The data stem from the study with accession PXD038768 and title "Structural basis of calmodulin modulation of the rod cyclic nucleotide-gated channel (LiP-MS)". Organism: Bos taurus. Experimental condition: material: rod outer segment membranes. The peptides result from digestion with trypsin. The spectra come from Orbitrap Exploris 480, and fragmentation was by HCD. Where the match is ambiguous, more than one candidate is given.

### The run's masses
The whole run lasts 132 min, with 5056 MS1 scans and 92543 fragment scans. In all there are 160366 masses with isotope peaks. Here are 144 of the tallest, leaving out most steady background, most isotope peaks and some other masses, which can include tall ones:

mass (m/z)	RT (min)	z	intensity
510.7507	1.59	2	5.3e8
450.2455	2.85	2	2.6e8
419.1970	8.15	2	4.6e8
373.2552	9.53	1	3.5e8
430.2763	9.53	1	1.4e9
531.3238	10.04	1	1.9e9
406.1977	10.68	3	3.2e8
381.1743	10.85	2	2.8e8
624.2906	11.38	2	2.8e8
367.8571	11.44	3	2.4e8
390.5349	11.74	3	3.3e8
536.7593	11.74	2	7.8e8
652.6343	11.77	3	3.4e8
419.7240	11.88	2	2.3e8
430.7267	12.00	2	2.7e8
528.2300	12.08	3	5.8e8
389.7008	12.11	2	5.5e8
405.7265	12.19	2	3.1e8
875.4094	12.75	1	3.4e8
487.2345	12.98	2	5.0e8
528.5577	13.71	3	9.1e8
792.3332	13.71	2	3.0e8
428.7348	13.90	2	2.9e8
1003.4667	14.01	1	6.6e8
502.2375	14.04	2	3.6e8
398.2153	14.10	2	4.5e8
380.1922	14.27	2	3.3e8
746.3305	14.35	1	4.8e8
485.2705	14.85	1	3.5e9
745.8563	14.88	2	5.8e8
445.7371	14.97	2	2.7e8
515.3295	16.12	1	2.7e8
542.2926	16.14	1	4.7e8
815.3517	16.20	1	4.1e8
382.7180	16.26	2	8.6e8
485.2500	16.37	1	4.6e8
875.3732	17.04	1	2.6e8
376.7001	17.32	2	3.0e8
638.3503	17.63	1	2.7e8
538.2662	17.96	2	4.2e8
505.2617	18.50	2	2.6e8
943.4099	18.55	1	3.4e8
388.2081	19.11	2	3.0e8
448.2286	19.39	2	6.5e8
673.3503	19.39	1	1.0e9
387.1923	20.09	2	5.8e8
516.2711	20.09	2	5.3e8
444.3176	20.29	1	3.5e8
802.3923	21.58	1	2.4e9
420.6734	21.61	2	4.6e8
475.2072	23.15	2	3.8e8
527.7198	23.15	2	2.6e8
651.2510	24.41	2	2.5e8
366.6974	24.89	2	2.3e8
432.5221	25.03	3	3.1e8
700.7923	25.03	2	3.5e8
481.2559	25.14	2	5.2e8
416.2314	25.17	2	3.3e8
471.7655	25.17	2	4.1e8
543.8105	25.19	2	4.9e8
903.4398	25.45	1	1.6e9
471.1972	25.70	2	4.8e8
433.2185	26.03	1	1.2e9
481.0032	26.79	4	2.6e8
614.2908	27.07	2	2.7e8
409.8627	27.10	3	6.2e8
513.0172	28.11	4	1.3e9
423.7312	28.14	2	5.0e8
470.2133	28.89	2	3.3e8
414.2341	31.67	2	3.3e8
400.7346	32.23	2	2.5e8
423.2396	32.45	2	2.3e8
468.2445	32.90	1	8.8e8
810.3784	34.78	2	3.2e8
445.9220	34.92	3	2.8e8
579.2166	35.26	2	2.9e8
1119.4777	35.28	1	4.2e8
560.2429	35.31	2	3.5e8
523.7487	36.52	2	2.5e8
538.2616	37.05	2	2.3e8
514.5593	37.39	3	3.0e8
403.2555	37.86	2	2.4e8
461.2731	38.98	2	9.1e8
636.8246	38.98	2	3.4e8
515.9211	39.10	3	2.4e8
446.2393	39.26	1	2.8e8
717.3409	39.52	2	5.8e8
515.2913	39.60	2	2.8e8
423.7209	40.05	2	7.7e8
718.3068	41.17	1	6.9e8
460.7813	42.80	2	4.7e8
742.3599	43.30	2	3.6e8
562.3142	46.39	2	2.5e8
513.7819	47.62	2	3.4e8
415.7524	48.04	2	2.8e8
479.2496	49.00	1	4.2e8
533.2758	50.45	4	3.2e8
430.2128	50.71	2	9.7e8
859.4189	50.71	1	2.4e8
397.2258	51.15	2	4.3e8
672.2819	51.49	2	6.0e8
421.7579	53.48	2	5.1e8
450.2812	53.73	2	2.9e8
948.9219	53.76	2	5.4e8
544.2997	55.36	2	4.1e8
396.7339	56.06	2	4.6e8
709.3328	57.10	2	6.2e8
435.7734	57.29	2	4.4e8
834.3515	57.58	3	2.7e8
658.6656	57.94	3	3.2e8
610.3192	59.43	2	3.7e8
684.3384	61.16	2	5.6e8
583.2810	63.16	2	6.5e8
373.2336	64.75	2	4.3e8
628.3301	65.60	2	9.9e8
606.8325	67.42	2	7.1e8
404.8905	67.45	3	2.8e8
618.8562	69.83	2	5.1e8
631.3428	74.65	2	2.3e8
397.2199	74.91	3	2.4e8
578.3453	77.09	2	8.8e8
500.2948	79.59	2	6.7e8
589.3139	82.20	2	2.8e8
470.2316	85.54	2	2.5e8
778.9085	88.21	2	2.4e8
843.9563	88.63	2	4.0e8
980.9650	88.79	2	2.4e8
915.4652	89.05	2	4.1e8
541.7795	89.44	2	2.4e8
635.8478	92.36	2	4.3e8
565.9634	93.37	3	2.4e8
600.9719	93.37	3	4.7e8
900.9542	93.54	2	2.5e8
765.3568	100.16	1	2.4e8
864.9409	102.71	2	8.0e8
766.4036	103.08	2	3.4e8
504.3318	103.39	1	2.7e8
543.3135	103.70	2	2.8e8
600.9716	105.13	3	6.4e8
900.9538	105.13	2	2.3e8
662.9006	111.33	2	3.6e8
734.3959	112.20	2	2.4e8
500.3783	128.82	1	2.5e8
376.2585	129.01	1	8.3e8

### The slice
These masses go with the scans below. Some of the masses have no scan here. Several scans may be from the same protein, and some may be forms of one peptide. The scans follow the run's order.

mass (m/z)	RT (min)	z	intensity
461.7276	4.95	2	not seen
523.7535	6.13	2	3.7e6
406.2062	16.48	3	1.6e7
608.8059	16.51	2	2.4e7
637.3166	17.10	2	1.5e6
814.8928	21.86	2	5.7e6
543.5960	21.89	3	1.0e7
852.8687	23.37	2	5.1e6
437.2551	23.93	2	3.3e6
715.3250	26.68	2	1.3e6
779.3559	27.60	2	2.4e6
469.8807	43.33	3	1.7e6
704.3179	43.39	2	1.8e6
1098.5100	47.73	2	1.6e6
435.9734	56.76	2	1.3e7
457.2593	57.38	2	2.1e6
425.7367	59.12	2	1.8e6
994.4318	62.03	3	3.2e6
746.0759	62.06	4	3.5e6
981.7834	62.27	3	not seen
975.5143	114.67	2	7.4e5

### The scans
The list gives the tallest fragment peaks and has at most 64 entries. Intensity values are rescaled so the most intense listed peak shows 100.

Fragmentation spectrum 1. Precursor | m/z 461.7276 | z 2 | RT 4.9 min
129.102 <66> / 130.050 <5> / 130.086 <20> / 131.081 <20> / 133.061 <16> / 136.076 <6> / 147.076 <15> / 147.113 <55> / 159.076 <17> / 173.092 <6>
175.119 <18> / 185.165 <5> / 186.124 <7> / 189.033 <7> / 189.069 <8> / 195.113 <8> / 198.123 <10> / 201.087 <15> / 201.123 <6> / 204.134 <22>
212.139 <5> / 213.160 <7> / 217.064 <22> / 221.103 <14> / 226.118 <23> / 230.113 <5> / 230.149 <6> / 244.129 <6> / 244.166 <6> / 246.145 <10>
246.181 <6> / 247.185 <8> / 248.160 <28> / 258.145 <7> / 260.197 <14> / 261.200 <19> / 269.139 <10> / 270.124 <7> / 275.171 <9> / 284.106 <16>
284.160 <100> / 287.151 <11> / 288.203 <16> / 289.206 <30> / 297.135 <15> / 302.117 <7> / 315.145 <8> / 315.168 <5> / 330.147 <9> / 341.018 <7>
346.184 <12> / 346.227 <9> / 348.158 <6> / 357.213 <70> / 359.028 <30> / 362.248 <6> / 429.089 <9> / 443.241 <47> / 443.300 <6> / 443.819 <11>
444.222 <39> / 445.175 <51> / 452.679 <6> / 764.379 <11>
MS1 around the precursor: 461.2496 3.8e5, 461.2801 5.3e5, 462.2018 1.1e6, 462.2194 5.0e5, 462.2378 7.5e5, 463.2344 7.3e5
Explained peaks: y1 +K (147.113) | y2 +P (244.166) | y8 (764.379) | b2 +SA (159.076) | b3 +A (230.113) | y1-H2O (129.102) | y1-NH3 (130.086) | a2 (131.081)
Putative IDs:
* SAASSTSSPK: 0.35
Protein: Myristoylated alanine-rich C-kinase substrate (MARCKS, P12624), if the peptide is right

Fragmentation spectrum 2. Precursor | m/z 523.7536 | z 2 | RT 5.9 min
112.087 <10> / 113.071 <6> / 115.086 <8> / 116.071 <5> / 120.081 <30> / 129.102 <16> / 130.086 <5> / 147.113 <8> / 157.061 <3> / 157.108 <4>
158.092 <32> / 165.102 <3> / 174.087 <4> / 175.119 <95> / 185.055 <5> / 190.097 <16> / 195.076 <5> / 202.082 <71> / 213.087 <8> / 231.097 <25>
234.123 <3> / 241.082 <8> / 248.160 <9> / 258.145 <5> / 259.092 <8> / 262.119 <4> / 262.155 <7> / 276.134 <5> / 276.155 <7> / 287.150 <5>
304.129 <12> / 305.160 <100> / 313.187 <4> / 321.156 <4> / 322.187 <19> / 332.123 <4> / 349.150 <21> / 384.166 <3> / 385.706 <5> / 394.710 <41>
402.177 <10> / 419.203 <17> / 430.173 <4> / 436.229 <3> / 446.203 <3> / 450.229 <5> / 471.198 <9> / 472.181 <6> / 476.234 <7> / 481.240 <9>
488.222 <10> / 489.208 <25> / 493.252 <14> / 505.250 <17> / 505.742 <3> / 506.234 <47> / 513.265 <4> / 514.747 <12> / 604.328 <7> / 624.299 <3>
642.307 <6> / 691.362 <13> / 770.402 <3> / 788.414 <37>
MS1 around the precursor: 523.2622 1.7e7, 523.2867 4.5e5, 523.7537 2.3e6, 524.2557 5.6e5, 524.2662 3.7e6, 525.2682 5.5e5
Explained peaks: y1 +K (147.113) | y2 +E (276.155) | y4 +AE (476.234) | y5 +K (604.328) | y6 +S (691.362) | y7 +P (788.414) | y7²⁺ (394.710) | b2 +EE (259.092) | b6 (642.307) | y1-H2O (129.102) | y1-NH3 (130.086) | y2-H2O (258.145) | y7-H2O (770.402) | y7-H2O²⁺ (385.706) | y8-H2O²⁺ (450.229) | b2-H2O (241.082) | b6-H2O (624.299) | a2 (231.097) | parent-H2O²⁺ (514.747) | int(PSK) (313.187) | int(PSKAE) (513.265)
Putative IDs:
* EEPSKAEEK: 0.99
Protein: Myristoylated alanine-rich C-kinase substrate (MARCKS, P12624)

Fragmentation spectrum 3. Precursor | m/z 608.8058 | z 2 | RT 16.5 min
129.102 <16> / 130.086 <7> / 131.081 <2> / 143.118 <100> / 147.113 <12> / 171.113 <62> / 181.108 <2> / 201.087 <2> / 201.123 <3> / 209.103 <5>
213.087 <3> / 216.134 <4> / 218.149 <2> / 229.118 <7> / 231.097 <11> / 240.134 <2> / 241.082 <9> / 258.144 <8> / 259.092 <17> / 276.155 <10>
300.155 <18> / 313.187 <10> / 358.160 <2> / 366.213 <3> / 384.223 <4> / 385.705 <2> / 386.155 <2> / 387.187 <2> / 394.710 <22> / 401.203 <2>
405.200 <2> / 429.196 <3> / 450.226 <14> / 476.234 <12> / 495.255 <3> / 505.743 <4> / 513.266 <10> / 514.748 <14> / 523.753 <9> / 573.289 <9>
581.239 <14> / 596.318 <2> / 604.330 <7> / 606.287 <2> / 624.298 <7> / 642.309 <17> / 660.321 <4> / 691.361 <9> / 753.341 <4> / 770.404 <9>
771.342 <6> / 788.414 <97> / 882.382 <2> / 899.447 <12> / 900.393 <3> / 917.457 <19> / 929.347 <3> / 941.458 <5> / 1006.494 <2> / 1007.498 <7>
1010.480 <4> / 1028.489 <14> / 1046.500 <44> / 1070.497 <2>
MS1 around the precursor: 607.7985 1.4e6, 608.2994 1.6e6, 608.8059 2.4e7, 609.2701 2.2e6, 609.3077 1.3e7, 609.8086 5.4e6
Against scan 2, the neutral mass is about 170.10 Da heavier. Shared peaks include scan 2's y1, y2, y4, y5, y6, y7 and y7²⁺. Shifted by that mass: that scan's b2 to 429.196 (b4 here).
Explained peaks: y1 +K (147.113) | y2 +E (276.155) | y3 +E (405.200) | y4 +A (476.234) | y5 +K (604.330) | y6 +S (691.361) | y7 +P (788.414) | y7²⁺ (394.710) | y8 +E (917.457) | y9 +E (1046.500) | y9²⁺ (523.753) | y10²⁺ +V (573.289) | b2 +AV (171.113) | b3 +E (300.155) | b4 +E (429.196) | b9 (941.458) | b10 +E (1070.497) | y1-H2O (129.102) | y1-NH3 (130.086) | y2-H2O (258.144) | y3-H2O (387.187) | y7-H2O (770.404) | y7-H2O²⁺ (385.705) | y8-H2O (899.447) | y8-H2O²⁺ (450.226) | y9-H2O (1028.489) | y9-H2O²⁺ (514.748) | a2 (143.118) | a4 (401.203) | int(AE) (201.087) | int(VE-CO) (201.123) | int(SK) (216.134) | int(VE) (229.118) | int(EE-CO) (231.097) | int(EE-H2O) (241.082) | int(EE) (259.092) | int(PSK) (313.187) | int(VEE) (358.160) | int(PSKA) (384.223) | int(PSKAE) (513.266) | int(PSKAEE) (642.309)
Putative IDs:
* AVEEPSKAEEK: 0.99
Protein: Myristoylated alanine-rich C-kinase substrate (MARCKS, P12624)

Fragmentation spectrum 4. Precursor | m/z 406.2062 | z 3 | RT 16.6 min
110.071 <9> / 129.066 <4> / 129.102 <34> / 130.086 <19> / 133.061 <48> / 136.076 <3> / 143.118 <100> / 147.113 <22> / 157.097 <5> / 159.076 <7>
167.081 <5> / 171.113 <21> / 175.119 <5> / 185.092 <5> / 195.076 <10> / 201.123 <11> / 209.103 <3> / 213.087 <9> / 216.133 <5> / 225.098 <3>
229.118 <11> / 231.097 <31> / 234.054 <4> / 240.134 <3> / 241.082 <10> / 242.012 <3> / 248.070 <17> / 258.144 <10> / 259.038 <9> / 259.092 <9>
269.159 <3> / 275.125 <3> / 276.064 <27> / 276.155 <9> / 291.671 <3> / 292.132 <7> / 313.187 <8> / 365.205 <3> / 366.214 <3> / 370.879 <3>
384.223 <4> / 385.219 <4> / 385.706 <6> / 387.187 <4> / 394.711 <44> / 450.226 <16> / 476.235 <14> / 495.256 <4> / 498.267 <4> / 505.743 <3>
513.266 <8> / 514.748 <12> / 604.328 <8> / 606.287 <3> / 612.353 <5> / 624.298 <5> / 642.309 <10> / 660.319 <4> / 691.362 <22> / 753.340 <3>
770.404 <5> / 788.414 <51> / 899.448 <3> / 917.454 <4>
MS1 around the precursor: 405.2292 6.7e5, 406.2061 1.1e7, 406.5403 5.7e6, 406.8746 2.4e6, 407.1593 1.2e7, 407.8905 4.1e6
Same neutral mass as scan 3, in a different charge state and at about the same time. Recurring here: scan 3's y1, y2, y4, y5, y6, y7, y7²⁺ and y8.
Explained peaks: y1 +K (147.113) | y2 +E (276.155) | y4 +AE (476.235) | y5 +K (604.328) | y6 +S (691.362) | y7 +P (788.414) | y7²⁺ (394.711) | y8 +E (917.454) | b2 +AV (171.113) | y1-H2O (129.102) | y1-NH3 (130.086) | y2-H2O (258.144) | y3-H2O (387.187) | y7-H2O (770.404) | y7-H2O²⁺ (385.706) | y8-H2O (899.448) | y8-H2O²⁺ (450.226) | y9-H2O²⁺ (514.748) | a2 (143.118) | int(PS-CO) (157.097) | int(PS-H2O) (167.081) | int(PS) (185.092) | int(VE-CO) (201.123) | int(SK) (216.133) | int(VE) (229.118) | int(EE-CO) (231.097) | int(EE-H2O) (241.082) | int(EE) (259.092) | int(PSK) (313.187) | int(PSKA) (384.223) | int(PSKAE) (513.266) | int(PSKAEE) (642.309)
Putative IDs:
* AVEEPSKAEEK: 0.99
Protein: Myristoylated alanine-rich C-kinase substrate (MARCKS, P12624)

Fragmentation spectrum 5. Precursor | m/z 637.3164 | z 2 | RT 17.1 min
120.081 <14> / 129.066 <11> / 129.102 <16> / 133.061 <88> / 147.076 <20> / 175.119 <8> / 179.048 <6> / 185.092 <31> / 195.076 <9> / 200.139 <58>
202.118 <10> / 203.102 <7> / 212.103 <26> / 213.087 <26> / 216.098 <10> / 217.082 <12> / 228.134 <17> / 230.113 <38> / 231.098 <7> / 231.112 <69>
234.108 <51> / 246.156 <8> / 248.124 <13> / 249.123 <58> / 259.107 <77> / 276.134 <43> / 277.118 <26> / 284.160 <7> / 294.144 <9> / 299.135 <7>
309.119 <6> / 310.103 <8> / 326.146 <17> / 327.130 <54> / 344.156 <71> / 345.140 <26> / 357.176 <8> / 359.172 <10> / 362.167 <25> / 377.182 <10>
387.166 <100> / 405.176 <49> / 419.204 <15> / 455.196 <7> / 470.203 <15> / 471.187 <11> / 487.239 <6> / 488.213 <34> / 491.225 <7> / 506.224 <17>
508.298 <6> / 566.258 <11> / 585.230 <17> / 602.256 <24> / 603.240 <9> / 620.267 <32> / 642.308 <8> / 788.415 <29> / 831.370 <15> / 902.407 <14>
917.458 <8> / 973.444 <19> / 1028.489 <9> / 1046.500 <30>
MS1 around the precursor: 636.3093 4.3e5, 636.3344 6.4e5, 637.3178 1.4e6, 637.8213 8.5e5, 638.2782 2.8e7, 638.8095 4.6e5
Explained peaks: none
Putative IDs: no reliable match

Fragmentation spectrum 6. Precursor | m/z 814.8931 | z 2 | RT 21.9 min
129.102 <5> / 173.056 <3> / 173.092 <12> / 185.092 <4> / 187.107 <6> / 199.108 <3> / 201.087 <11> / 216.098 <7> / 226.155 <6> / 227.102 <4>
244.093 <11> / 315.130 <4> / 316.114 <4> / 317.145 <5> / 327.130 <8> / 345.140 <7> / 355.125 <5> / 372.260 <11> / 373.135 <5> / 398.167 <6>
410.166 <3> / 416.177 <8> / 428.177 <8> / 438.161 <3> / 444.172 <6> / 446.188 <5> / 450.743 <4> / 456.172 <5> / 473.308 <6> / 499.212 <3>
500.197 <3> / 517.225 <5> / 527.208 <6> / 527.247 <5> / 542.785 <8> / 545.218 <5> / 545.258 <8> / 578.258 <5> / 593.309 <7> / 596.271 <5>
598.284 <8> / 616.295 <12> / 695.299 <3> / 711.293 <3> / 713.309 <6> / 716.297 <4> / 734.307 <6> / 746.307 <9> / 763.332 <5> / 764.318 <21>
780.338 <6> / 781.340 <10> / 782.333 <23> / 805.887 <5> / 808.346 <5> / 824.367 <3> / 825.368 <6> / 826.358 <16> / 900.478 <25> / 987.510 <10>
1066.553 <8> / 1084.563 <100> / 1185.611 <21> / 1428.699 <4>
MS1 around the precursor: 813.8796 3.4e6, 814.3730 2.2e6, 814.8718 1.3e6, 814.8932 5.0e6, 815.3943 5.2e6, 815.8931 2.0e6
Explained peaks: y3 +PKK (372.260) | y4 +T (473.308) | y8 (900.478) | y8²⁺ (450.743) | y9 +S (987.510) | y10 +P (1084.563) | y10²⁺ (542.785) | y11 +T (1185.611) | y11²⁺ (593.309) | y14 +DGA (1428.699) | b2 +AE (201.087) | b3 +D (316.114) | b4 +G (373.135) | b5 +A (444.172) | b6 +T (545.218) | b9 +PSP (826.358) | y1-H2O (129.102) | y10-H2O (1066.553) | b4-H2O (355.125) | b6-H2O (527.208) | b8-H2O (711.293) | b9-H2O (808.346) | a2 (173.092) | a4 (345.140) | a5 (416.177) | a6 (517.225) | parent-H2O²⁺ (805.887) | int(DG) (173.056) | int(PS) (185.092) | int(TP) (199.108) | int(NE-CO) (216.098) | int(PK) (226.155) | int(NE) (244.093) | int(PSNE) (428.177)
Putative IDs:
* AEDGATPSPSNETPKK: 0.99
Protein: Myristoylated alanine-rich C-kinase substrate (MARCKS, P12624)

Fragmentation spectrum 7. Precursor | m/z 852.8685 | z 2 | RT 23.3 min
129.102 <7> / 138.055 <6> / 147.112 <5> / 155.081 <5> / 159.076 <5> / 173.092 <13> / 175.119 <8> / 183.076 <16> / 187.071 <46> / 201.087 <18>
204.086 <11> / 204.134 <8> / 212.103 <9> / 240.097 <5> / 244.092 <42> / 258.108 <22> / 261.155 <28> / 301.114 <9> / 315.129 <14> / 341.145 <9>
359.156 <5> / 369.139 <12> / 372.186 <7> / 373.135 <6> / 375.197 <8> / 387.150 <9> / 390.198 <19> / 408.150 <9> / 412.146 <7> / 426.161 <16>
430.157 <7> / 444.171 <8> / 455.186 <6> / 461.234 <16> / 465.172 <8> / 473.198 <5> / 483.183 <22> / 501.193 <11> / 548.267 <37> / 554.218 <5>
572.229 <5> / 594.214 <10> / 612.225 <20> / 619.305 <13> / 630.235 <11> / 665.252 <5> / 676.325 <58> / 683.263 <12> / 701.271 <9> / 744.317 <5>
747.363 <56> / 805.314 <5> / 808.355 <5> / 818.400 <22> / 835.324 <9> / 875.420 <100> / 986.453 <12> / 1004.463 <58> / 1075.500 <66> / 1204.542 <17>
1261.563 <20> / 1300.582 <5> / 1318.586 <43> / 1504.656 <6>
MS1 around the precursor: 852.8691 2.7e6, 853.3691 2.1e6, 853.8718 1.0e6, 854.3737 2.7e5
Explained peaks: y1 +K (147.112) | y2 +G (204.134) | y3 +G (261.155) | y4 +E (390.198) | y5 +A (461.234) | y6 +S (548.267) | y7 +A (619.305) | y8 +G (676.325) | y9 +A (747.363) | y10 +A (818.400) | y11 +G (875.420) | y12 +E (1004.463) | y13 +A (1075.500) | y14 +E (1204.542) | y15 +G (1261.563) | y16 +G (1318.586) | y18 +GE (1504.656) | b2 +EA (201.087) | b3 +G (258.108) | b4 +E (387.150) | b5 +G (444.171) | b6 +G (501.193) | b7 +E (630.235) | b8 +A (701.271) | y1-H2O (129.102) | y4-H2O (372.186) | y12-H2O (986.453) | y16-H2O (1300.582) | y18-NH3²⁺ (744.317) | b2-H2O (183.076) | b3-H2O (240.097) | b4-H2O (369.139) | b5-H2O (426.161) | b6-H2O (483.183) | b7-H2O (612.225) | b8-H2O (683.263) | a2 (173.092) | a4 (359.156) | a6 (473.198) | int(AS) (159.076) | int(GE) (187.071) | int(GEG) (244.092) | int(GEGG) (301.114) | int(AGEG) (315.129) | int(EGGE) (373.135)
Putative IDs:
* EAGEGGEAEGAAGASAEGGK: 0.99
Protein: Myristoylated alanine-rich C-kinase substrate (MARCKS, P12624)

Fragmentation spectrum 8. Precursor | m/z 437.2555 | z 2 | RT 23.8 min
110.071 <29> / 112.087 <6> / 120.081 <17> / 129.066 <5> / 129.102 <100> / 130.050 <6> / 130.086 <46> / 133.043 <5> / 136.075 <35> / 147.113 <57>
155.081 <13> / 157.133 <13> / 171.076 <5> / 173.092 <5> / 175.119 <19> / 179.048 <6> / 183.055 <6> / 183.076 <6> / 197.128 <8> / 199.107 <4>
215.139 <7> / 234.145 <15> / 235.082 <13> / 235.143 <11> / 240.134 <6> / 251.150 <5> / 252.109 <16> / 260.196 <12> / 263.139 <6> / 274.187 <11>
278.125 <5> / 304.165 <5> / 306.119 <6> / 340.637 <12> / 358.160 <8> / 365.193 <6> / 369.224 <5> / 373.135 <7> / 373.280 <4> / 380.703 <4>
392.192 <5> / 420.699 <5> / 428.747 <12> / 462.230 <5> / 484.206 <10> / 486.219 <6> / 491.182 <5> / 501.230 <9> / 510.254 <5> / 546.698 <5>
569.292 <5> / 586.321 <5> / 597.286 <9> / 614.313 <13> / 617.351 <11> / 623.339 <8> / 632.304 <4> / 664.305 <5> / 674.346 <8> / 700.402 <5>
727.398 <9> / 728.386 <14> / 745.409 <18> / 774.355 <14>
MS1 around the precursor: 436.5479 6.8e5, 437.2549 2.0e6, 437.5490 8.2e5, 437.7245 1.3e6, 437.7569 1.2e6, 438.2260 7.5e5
Explained peaks: y1 +K (147.113) | y2 +L (260.196) | y3 +L (373.280) | y5 +ED (617.351) | y6 +Q (745.409) | b4 (501.230) | b5 +L (614.313) | b6 +L (727.398) | y1-H2O (129.102) | y1-NH3 (130.086) | y6-NH3 (728.386) | b2-NH3 (240.134) | b4-NH3 (484.206) | b5-NH3 (597.286) | a5 (586.321) | int(EDL) (358.160) | int(QED) (373.135) | int(QEDL) (486.219)
Putative IDs:
* KQEDLLK: 0.99
Protein: Programmed cell death 6-interacting protein (PDCD6IP, E1BKM4)

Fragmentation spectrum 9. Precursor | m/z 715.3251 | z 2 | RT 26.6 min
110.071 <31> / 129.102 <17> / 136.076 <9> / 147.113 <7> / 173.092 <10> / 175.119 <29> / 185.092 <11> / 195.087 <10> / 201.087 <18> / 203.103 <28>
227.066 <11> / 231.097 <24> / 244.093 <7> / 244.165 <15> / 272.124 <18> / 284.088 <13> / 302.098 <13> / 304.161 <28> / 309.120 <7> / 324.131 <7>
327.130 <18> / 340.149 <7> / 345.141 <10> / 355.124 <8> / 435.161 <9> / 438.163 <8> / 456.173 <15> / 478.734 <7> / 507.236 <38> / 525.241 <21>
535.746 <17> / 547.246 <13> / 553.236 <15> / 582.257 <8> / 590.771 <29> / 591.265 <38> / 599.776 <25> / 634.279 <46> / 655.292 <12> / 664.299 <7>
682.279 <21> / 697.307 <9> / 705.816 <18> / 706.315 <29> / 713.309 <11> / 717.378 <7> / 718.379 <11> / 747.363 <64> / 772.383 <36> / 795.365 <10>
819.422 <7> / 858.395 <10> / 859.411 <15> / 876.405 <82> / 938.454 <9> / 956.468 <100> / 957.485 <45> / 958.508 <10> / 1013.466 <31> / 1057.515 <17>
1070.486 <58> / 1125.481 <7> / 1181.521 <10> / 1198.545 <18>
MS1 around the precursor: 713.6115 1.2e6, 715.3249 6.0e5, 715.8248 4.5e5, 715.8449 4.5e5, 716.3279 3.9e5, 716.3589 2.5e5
Explained peaks: y1 +K (147.113) | y2 +P (244.165) | y7 (772.383) | y8 +S (859.411) | y9 +P (956.468) | y9²⁺ (478.734) | y10 +T (1057.515) | b3 +EDG (302.098) | y1-H2O (129.102) | y9-H2O (938.454) | b2-H2O (227.066) | b3-H2O (284.088) | b4-H2O (355.124) | b5-H2O (456.173) | parent-H2O²⁺ (706.315) | int(DGA) (244.093) | int(SPS) (272.124) | int(NET-H2O) (327.130) | int(NET) (345.141)
Putative IDs:
* EDGATPSPSNETPK: 0.99
Protein: Myristoylated alanine-rich C-kinase substrate (MARCKS, P12624)

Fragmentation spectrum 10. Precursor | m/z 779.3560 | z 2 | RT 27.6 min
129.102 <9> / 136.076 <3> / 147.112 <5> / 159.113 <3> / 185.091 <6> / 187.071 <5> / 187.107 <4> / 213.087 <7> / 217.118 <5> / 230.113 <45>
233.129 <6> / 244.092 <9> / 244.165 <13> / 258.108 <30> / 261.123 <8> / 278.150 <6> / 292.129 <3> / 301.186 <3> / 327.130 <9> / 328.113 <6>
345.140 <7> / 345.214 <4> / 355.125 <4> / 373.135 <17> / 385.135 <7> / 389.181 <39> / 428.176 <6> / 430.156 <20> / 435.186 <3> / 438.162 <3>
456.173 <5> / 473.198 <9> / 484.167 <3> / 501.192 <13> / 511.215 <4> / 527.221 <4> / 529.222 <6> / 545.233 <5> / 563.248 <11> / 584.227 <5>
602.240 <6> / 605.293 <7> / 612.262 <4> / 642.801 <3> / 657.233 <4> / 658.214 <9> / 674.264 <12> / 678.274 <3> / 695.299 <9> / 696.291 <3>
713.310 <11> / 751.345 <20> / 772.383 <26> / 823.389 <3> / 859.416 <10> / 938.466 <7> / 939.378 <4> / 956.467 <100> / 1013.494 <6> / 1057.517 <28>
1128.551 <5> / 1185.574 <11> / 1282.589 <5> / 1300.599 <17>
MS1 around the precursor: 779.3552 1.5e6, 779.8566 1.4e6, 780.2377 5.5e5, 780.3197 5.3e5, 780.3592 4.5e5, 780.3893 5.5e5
Explained peaks: y1 +K (147.112) | y2 +P (244.165) | y3 +T (345.214) | y7 (772.383) | y8 +S (859.416) | y9 +P (956.467) | y10 +T (1057.517) | y11 +A (1128.551) | y12 +G (1185.574) | y13 +D (1300.599) | b2 +(+57.02)-AE (258.108) | b3 +D (373.135) | b4 +G (430.156) | b5 +A (501.192) | b6 +T (602.240) | y1-H2O (129.102) | y13-H2O (1282.589) | b3-H2O (355.125) | b6-H2O (584.227) | a2 (230.113) | a3 (345.140) | a5 (473.198) | int(PS) (185.091) | int(NE) (244.092) | int(PSNE) (428.176) | int(PSNET) (529.222) | int(PSPSNE) (612.262)
Putative IDs:
* (+57.02)-AEDGATPSPSNETPK: 0.45
* AE(+57.02)DGATPSPSNETPK: 0.20
Same sequence; the site is what is uncertain.
Protein: Myristoylated alanine-rich C-kinase substrate (MARCKS, P12624), if the peptide is right

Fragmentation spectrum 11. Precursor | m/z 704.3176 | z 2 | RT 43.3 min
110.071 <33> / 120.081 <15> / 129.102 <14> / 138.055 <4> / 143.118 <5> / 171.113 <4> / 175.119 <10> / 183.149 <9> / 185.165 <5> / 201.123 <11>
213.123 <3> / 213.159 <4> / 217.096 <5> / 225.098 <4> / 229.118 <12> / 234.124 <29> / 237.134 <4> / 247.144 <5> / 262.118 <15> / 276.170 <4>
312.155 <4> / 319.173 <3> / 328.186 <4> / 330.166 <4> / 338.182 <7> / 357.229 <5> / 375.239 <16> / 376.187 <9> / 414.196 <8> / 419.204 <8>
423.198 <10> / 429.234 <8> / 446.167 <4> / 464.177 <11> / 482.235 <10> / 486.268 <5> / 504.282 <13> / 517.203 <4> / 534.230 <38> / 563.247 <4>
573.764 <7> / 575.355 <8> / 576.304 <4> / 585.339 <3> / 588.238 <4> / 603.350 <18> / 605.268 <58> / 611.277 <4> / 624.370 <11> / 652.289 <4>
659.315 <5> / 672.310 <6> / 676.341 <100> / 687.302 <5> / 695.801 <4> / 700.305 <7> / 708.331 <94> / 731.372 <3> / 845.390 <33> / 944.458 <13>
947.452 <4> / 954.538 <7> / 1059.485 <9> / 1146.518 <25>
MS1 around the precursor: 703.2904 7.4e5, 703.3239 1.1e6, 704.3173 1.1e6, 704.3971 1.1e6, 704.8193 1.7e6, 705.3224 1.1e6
Explained peaks: y1 +R (175.119) | y3 +GS (319.173) | y4 +Y (482.235) | y5 +E (611.277) | y6 +P (708.331) | y7 +H (845.390) | y7²⁺ (423.198) | y8 +V (944.458) | y9 +D (1059.485) | y10 +S (1146.518) | y10²⁺ (573.764) | b2 +NF (262.118) | b4 +SD (464.177) | b5 +V (563.247) | b6 +H (700.305) | y7-H2O²⁺ (414.196) | b4-H2O (446.167) | a2 (234.124) | a6 (672.310) | parent-NH3²⁺ (695.801) | int(VH) (237.134) | immonium H (110.071) | immonium F (120.081)
Putative IDs:
* NFSDVHPEYGSR: 0.99
Protein: Catalase (CAT, P00432)

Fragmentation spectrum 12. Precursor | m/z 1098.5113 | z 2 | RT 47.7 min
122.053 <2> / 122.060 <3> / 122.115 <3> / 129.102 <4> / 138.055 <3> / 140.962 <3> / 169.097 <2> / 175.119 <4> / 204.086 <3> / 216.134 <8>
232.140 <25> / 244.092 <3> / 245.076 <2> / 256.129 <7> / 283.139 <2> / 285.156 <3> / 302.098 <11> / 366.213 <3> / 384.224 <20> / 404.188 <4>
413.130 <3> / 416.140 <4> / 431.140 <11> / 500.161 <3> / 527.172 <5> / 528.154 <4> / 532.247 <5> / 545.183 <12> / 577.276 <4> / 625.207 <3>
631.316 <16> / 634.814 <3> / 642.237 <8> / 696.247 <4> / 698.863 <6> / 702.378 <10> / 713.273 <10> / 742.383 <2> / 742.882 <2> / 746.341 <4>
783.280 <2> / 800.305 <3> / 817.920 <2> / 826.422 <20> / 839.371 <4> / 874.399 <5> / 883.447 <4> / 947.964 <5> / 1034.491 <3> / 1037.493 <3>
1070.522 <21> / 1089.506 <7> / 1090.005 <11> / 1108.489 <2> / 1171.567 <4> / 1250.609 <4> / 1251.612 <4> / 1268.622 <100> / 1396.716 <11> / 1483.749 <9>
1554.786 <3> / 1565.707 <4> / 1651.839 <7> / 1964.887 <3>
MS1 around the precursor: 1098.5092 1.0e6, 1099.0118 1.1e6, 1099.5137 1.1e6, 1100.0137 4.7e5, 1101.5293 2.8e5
Explained peaks: y1 +R (175.119) | y2 +G (232.140) | y4 +GD (404.188) | y5 +Q (532.247) | y6 +V (631.316) | y7 +D (746.341) | y8 +Q (874.399) | y10 +PV (1070.522) | y11 +T (1171.567) | y12 +P (1268.622) | y12²⁺ (634.814) | y13 +K (1396.716) | y13²⁺ (698.863) | y14 +S (1483.749) | y14²⁺ (742.383) | y15 +A (1554.786) | y16 +P (1651.839) | y16²⁺ (826.422) | y17²⁺ +N (883.447) | y18²⁺ +E (947.964) | b3 +(+42.01)-SGD (302.098) | b4 +E (431.140) | b5 +N (545.183) | b6 +P (642.237) | b7 +A (713.273) | b8 +S (800.305) | b15 (1565.707) | b19 (1964.887) | y12-H2O (1250.609) | b4-H2O (413.130) | b5-H2O (527.172) | b5-NH3 (528.154) | b6-NH3 (625.207) | b7-NH3 (696.247) | b8-NH3 (783.280) | b11-H2O (1108.489) | parent-H2O²⁺ (1089.506) | parent-NH3²⁺ (1090.005) | int(PA) (169.097) | int(SK) (216.134) | int(EN) (244.092) | int(DE) (245.076) | int(PAS) (256.129) | int(NPA) (283.139) | int(VQG) (285.156) | int(PASK) (384.224) | int(GDEN) (416.140) | y14²⁺ iso1 (742.882) | y12-H2O iso1 (1251.612)
Putative IDs:
* (+42.01)-SGDENPASKPTPVQDVQGDGR: 0.99
Protein: Platelet-activating factor acetylhydrolase IB subunit alpha1 (PAFAH1B3, Q29460)

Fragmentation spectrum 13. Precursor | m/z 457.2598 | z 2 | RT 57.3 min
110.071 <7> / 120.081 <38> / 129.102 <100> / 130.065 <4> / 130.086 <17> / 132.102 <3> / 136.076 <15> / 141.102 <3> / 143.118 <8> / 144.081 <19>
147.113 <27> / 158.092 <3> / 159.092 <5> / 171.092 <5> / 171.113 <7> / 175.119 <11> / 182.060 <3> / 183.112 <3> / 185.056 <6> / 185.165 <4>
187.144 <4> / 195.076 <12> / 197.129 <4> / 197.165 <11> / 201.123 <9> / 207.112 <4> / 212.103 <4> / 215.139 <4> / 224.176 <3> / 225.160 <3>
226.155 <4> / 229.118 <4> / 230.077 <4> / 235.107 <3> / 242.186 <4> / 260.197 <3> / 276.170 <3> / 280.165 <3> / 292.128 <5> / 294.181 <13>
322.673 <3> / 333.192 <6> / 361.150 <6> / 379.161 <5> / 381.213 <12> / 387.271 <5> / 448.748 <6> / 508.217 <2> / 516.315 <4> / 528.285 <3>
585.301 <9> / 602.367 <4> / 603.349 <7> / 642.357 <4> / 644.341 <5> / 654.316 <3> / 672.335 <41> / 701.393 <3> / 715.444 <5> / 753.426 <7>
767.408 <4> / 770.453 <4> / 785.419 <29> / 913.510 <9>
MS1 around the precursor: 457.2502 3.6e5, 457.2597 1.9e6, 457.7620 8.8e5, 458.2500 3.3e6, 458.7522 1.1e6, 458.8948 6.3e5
Explained peaks: y1 +K (147.113) | y2 +F (294.181) | y3 +S (381.213) | y4 +F (528.285) | y5 +G (585.301) | y6 +S (672.335) | y7 +L (785.419) | b2 +KL (242.186) | b7 (767.408) | y1-H2O (129.102) | y1-NH3 (130.086) | y2-H2O (276.170) | b2-H2O (224.176) | b2-NH3 (225.160) | parent-NH3²⁺ (448.748) | parent (913.510) | int(SGF) (292.128) | int(SGFS) (379.161) | immonium F (120.081)
Putative IDs:
* KLSGFSFK: 0.99
Protein: Myristoylated alanine-rich C-kinase substrate (MARCKS, P12624)

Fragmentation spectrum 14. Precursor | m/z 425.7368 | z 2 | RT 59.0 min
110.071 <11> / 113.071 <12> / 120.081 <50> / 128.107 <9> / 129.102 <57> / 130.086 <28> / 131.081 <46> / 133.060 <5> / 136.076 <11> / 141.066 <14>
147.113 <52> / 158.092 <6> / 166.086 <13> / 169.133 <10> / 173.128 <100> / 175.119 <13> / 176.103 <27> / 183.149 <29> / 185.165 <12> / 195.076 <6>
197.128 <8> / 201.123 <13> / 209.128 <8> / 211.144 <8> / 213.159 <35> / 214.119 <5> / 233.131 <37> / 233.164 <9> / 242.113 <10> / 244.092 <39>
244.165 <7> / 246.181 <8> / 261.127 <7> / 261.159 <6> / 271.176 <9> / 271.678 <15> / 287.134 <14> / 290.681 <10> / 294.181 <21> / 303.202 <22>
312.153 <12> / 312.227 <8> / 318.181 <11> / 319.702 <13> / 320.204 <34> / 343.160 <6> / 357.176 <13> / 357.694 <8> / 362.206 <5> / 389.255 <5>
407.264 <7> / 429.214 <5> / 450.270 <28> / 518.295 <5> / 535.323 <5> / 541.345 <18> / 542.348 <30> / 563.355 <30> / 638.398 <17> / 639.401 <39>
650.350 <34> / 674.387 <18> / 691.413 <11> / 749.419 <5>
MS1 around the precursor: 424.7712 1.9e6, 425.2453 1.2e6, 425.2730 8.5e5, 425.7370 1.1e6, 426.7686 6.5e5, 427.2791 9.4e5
Explained peaks: y1 +K (147.113) | y2 +F (294.181) | y3 +L (407.264) | y4 +Q (535.323) | y5 +D (650.350) | y6 +V (749.419) | b2 +TV (201.123) | y1-H2O (129.102) | y1-NH3 (130.086) | y3-H2O (389.255) | y4-NH3 (518.295) | a2 (173.128) | int(VDQ) (343.160) | int(DQL) (357.176) | immonium F (120.081)
Putative IDs:
* TVDQLFK: 0.99
Protein: Programmed cell death 6-interacting protein (PDCD6IP, E1BKM4)

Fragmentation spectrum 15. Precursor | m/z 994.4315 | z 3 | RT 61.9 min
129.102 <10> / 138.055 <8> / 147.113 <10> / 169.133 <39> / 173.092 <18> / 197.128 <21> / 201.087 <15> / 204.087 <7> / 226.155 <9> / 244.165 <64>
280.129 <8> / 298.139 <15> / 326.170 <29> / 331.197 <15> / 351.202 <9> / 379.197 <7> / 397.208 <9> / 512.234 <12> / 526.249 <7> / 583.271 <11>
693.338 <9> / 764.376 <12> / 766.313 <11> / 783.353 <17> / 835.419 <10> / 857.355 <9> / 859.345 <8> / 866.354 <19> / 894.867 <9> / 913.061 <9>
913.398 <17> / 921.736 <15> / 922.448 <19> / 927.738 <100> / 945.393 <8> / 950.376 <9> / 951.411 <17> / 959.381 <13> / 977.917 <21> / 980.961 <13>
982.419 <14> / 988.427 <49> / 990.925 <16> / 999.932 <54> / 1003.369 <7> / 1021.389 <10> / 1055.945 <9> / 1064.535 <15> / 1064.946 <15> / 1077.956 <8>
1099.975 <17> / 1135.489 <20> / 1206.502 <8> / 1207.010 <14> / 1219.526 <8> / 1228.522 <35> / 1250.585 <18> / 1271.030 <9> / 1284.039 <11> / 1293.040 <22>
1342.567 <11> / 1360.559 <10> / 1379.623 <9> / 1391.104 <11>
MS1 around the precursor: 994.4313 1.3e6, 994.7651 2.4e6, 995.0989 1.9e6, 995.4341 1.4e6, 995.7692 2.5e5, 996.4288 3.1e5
Explained peaks: y1 +K (147.113) | y2 +P (244.165) | y3 +S (331.197) | y7 (693.338) | y8 +A (764.376) | y9 +A (835.419) | y10 +S (922.448) | y14 (1250.585) | y15 +E (1379.623) | y22²⁺ (980.961) | y24²⁺ +AE(+37.95) (1099.975) | y25²⁺ +A (1135.489) | y27²⁺ +GE (1228.522) | y28²⁺ +E (1293.040) | y29²⁺ +V (1342.567) | y30²⁺ +P (1391.104) | y30³⁺ (927.738) | y31³⁺ +A (951.411) | b2 +EA (201.087) | b3 +P (298.139) | b4 +V (397.208) | b5 +E (526.249) | b6 +G (583.271) | b8 +EA (783.353) | b10 +AE(+37.95) (1021.389) | y1-H2O (129.102) | y2-H2O (226.155) | y23-NH3²⁺ (1055.945) | y27-H2O²⁺ (1219.526) | y28-H2O²⁺ (1284.039) | b3-H2O (280.129) | b4-H2O (379.197) | b10-H2O (1003.369) | a2 (173.092) | parent-H2O³⁺ (988.427) | int(PV-CO) (169.133) | int(PV) (197.128) | int(PVE) (326.170) | int(PVEGE) (512.234)
Putative IDs:
* EAPVEGEAAEPGSPTAAEGEAASAASSTSSPK + a calcium ion in place of two protons (+37.947 Da) (site open): 0.90
Protein: Myristoylated alanine-rich C-kinase substrate (MARCKS, P12624)

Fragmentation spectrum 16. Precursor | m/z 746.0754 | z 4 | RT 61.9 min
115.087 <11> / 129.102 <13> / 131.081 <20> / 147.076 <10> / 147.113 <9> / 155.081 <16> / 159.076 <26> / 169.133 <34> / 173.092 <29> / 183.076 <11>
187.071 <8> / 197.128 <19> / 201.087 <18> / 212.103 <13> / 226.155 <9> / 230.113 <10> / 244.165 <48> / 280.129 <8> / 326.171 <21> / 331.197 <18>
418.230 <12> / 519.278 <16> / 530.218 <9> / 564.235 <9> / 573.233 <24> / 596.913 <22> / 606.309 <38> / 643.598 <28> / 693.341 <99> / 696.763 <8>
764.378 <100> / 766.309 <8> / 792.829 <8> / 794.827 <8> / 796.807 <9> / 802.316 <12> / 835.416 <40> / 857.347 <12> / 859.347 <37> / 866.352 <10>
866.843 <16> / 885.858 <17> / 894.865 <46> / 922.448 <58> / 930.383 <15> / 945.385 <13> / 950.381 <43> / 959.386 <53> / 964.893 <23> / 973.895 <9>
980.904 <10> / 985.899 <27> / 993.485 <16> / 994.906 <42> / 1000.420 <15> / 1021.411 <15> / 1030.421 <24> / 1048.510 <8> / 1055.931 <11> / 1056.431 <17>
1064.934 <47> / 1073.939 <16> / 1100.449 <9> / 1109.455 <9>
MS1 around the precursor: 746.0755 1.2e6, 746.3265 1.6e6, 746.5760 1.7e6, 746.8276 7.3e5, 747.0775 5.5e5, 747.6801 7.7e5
Explained peaks: y1 +K (147.113) | y2 +P (244.165) | y3 +S (331.197) | y4 +S (418.230) | y5 +T (519.278) | y6 +S (606.309) | y7 +S (693.341) | y8 +A (764.378) | y9 +A (835.416) | y10 +S (922.448) | y11 +A (993.485) | b2 +EA (201.087) | y1-H2O (129.102) | y2-H2O (226.155) | y23-NH3²⁺ (1055.931) | b2-H2O (183.076) | b3-H2O (280.129) | a2 (173.092) | int(AAS-H2O) (212.103) | int(AAS) (230.113) | int(PVE) (326.171) | y23-NH3²⁺ iso1 (1056.431)
Putative IDs:
* EAPVEGEAAEPGSPTAAEGEAASAASSTSSPK with a calcium ion in place of two protons (+37.947 Da) (unlocalised): 0.40
Protein: Myristoylated alanine-rich C-kinase substrate (MARCKS, P12624), if the peptide is right

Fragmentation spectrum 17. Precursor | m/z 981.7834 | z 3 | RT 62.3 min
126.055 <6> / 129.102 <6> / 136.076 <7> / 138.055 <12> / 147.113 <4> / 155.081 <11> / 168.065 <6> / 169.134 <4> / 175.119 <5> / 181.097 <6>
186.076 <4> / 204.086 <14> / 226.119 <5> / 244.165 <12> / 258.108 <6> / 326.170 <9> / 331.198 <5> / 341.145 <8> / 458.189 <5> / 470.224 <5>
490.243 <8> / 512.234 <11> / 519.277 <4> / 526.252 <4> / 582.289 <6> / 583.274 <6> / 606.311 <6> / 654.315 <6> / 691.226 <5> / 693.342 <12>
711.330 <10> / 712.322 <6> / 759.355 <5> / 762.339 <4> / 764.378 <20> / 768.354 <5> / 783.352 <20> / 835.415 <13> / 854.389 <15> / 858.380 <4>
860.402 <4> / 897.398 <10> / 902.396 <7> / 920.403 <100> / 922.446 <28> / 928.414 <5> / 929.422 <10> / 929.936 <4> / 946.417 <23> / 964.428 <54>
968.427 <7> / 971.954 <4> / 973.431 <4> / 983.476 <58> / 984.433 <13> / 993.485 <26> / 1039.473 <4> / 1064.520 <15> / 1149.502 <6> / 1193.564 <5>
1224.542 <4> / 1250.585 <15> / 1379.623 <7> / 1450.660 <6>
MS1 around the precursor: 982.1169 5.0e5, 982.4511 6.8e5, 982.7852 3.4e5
Relative to scan 15, the neutral mass is about 37.94 Da lighter. Recurring here: that scan's y2, y3, y7, y8, y9, y10, y14 and y15.
Explained peaks: y1 +K (147.113) | y2 +P (244.165) | y3 +S (331.198) | y5 +TS (519.277) | y6 +S (606.311) | y7 +S (693.342) | y8 +A (764.378) | y9 +A (835.415) | y10 +S (922.446) | y11 +A (993.485) | y12 +A (1064.520) | y13 +E (1193.564) | y14 +G (1250.585) | y15 +E (1379.623) | y16 +A (1450.660) | y19²⁺ +PTA (860.402) | b5 (526.252) | b6 +G (583.274) | b8 +EA (783.352) | b9 +A (854.389) | b13 (1224.542) | y1-H2O (129.102) | y22-H2O²⁺ (971.954) | int(GEA) (258.108) | int(PVE) (326.170) | int(PTAAE) (470.224) | int(PVEGE) (512.234)
Putative IDs:
* EAPVEGEAAEPGSPTAAEGEAASAASSTSSPK: 0.98
Protein: Myristoylated alanine-rich C-kinase substrate (MARCKS, P12624)

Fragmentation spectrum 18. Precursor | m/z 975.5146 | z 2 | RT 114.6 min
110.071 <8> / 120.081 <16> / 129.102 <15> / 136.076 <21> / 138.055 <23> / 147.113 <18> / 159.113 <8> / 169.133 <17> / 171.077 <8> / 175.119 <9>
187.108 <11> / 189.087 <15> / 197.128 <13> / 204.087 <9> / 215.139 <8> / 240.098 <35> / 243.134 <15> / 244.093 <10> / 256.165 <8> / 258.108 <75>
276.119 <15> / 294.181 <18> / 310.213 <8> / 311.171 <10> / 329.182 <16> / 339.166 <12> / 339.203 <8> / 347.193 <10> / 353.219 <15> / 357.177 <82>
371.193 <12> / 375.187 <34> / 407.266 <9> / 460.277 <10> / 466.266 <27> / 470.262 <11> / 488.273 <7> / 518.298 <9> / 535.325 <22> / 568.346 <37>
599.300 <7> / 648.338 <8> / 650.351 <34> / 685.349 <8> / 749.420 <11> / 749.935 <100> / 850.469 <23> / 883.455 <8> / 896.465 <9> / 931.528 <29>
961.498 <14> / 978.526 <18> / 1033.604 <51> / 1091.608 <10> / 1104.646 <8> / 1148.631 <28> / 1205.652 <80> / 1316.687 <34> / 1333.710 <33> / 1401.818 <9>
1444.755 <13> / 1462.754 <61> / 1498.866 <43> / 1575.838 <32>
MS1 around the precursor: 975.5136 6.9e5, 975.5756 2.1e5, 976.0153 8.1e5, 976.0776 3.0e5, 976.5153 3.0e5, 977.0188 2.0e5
Compared with scan 14, this peptide measures about 1099.56 Da heavier. Shared peaks include scan 14's y1, y2, y3, y4, y5 and y6.
Explained peaks: y1 +K (147.113) | y2 +F (294.181) | y3 +L (407.266) | y4 +Q (535.325) | y5 +D (650.351) | y6 +V (749.420) | y7 +T (850.469) | y8 +Q (978.526) | y9 +I (1091.608) | y10 +G (1148.631) | y11 +G (1205.652) | y12 +Q (1333.710) | y13 +E (1462.754) | y14 +I (1575.838) | b2 +ST (189.087) | b3 +S (276.119) | b4 +V (375.187) | b5 +I (488.273) | y1-H2O (129.102) | y4-NH3 (518.298) | y8-NH3 (961.498) | y12-NH3 (1316.687) | y13-H2O (1444.755) | b2-H2O (171.077) | b3-H2O (258.108) | b4-H2O (357.177) | b5-H2O (470.262) | b6-H2O (599.300) | a4 (347.193) | a5 (460.277) | int(SV-CO) (159.113) | int(SV) (187.108) | int(IE-CO) (215.139) | int(IE) (243.134) | int(DQ) (244.093) | int(QTV-H2O) (311.171) | int(QTV) (329.182) | int(IEQ) (371.193) | immonium F (120.081)
Putative IDs:
* STSVIEQGGIQTVDQLFK: 0.99
Protein: Programmed cell death 6-interacting protein (PDCD6IP, E1BKM4)

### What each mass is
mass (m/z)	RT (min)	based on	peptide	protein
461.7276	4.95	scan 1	SAASSTSSPK (only a guess)	MARCKS, if the peptide is right
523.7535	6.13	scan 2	EEPSKAEEK	MARCKS
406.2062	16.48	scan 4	AVEEPSKAEEK	MARCKS
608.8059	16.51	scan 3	AVEEPSKAEEK	MARCKS
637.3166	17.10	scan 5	no label	-
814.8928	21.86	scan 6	AEDGATPSPSNETPKK	MARCKS
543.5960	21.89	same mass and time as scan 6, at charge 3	AEDGATPSPSNETPKK	MARCKS
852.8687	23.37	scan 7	EAGEGGEAEGAAGASAEGGK	MARCKS
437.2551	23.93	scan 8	KQEDLLK	PDCD6IP
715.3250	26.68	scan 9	EDGATPSPSNETPK	MARCKS
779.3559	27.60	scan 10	(+57.02)-AEDGATPSPSNETPK (only a guess)	MARCKS, if the peptide is right
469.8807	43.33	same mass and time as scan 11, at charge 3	NFSDVHPEYGSR	CAT
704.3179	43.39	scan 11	NFSDVHPEYGSR	CAT
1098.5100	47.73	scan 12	(+42.01)-SGDENPASKPTPVQDVQGDGR	PAFAH1B3
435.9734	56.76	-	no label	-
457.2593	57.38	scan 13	KLSGFSFK	MARCKS
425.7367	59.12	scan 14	TVDQLFK	PDCD6IP
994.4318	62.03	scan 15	EAPVEGEAAEPGSPTAAEGEAASAASSTSSPK and a calcium ion in place of two protons (+37.947 Da), position not fixed by the fragments	MARCKS
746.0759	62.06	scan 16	EAPVEGEAAEPGSPTAAEGEAASAASSTSSPK plus a calcium ion in place of two protons (+37.947 Da), site not determined (only a guess)	MARCKS, if the peptide is right
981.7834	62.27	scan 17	EAPVEGEAAEPGSPTAAEGEAASAASSTSSPK	MARCKS
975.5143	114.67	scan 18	STSVIEQGGIQTVDQLFK	PDCD6IP

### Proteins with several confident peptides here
- Scans 2, 3, 4, 6, 7, 9, 13, 15 and 17: 7 peptides of Myristoylated alanine-rich C-kinase substrate (MARCKS, P12624). These scans cover residues 105-152, 164-171, 176-195 and 259-269 of its 333 residues. Scans 1, 10 and 16 may belong here too.
- Scans 8, 14 and 18: 3 peptides of Programmed cell death 6-interacting protein (PDCD6IP, E1BKM4). These scans cover residues 426-443 and 626-632 of its 880 residues.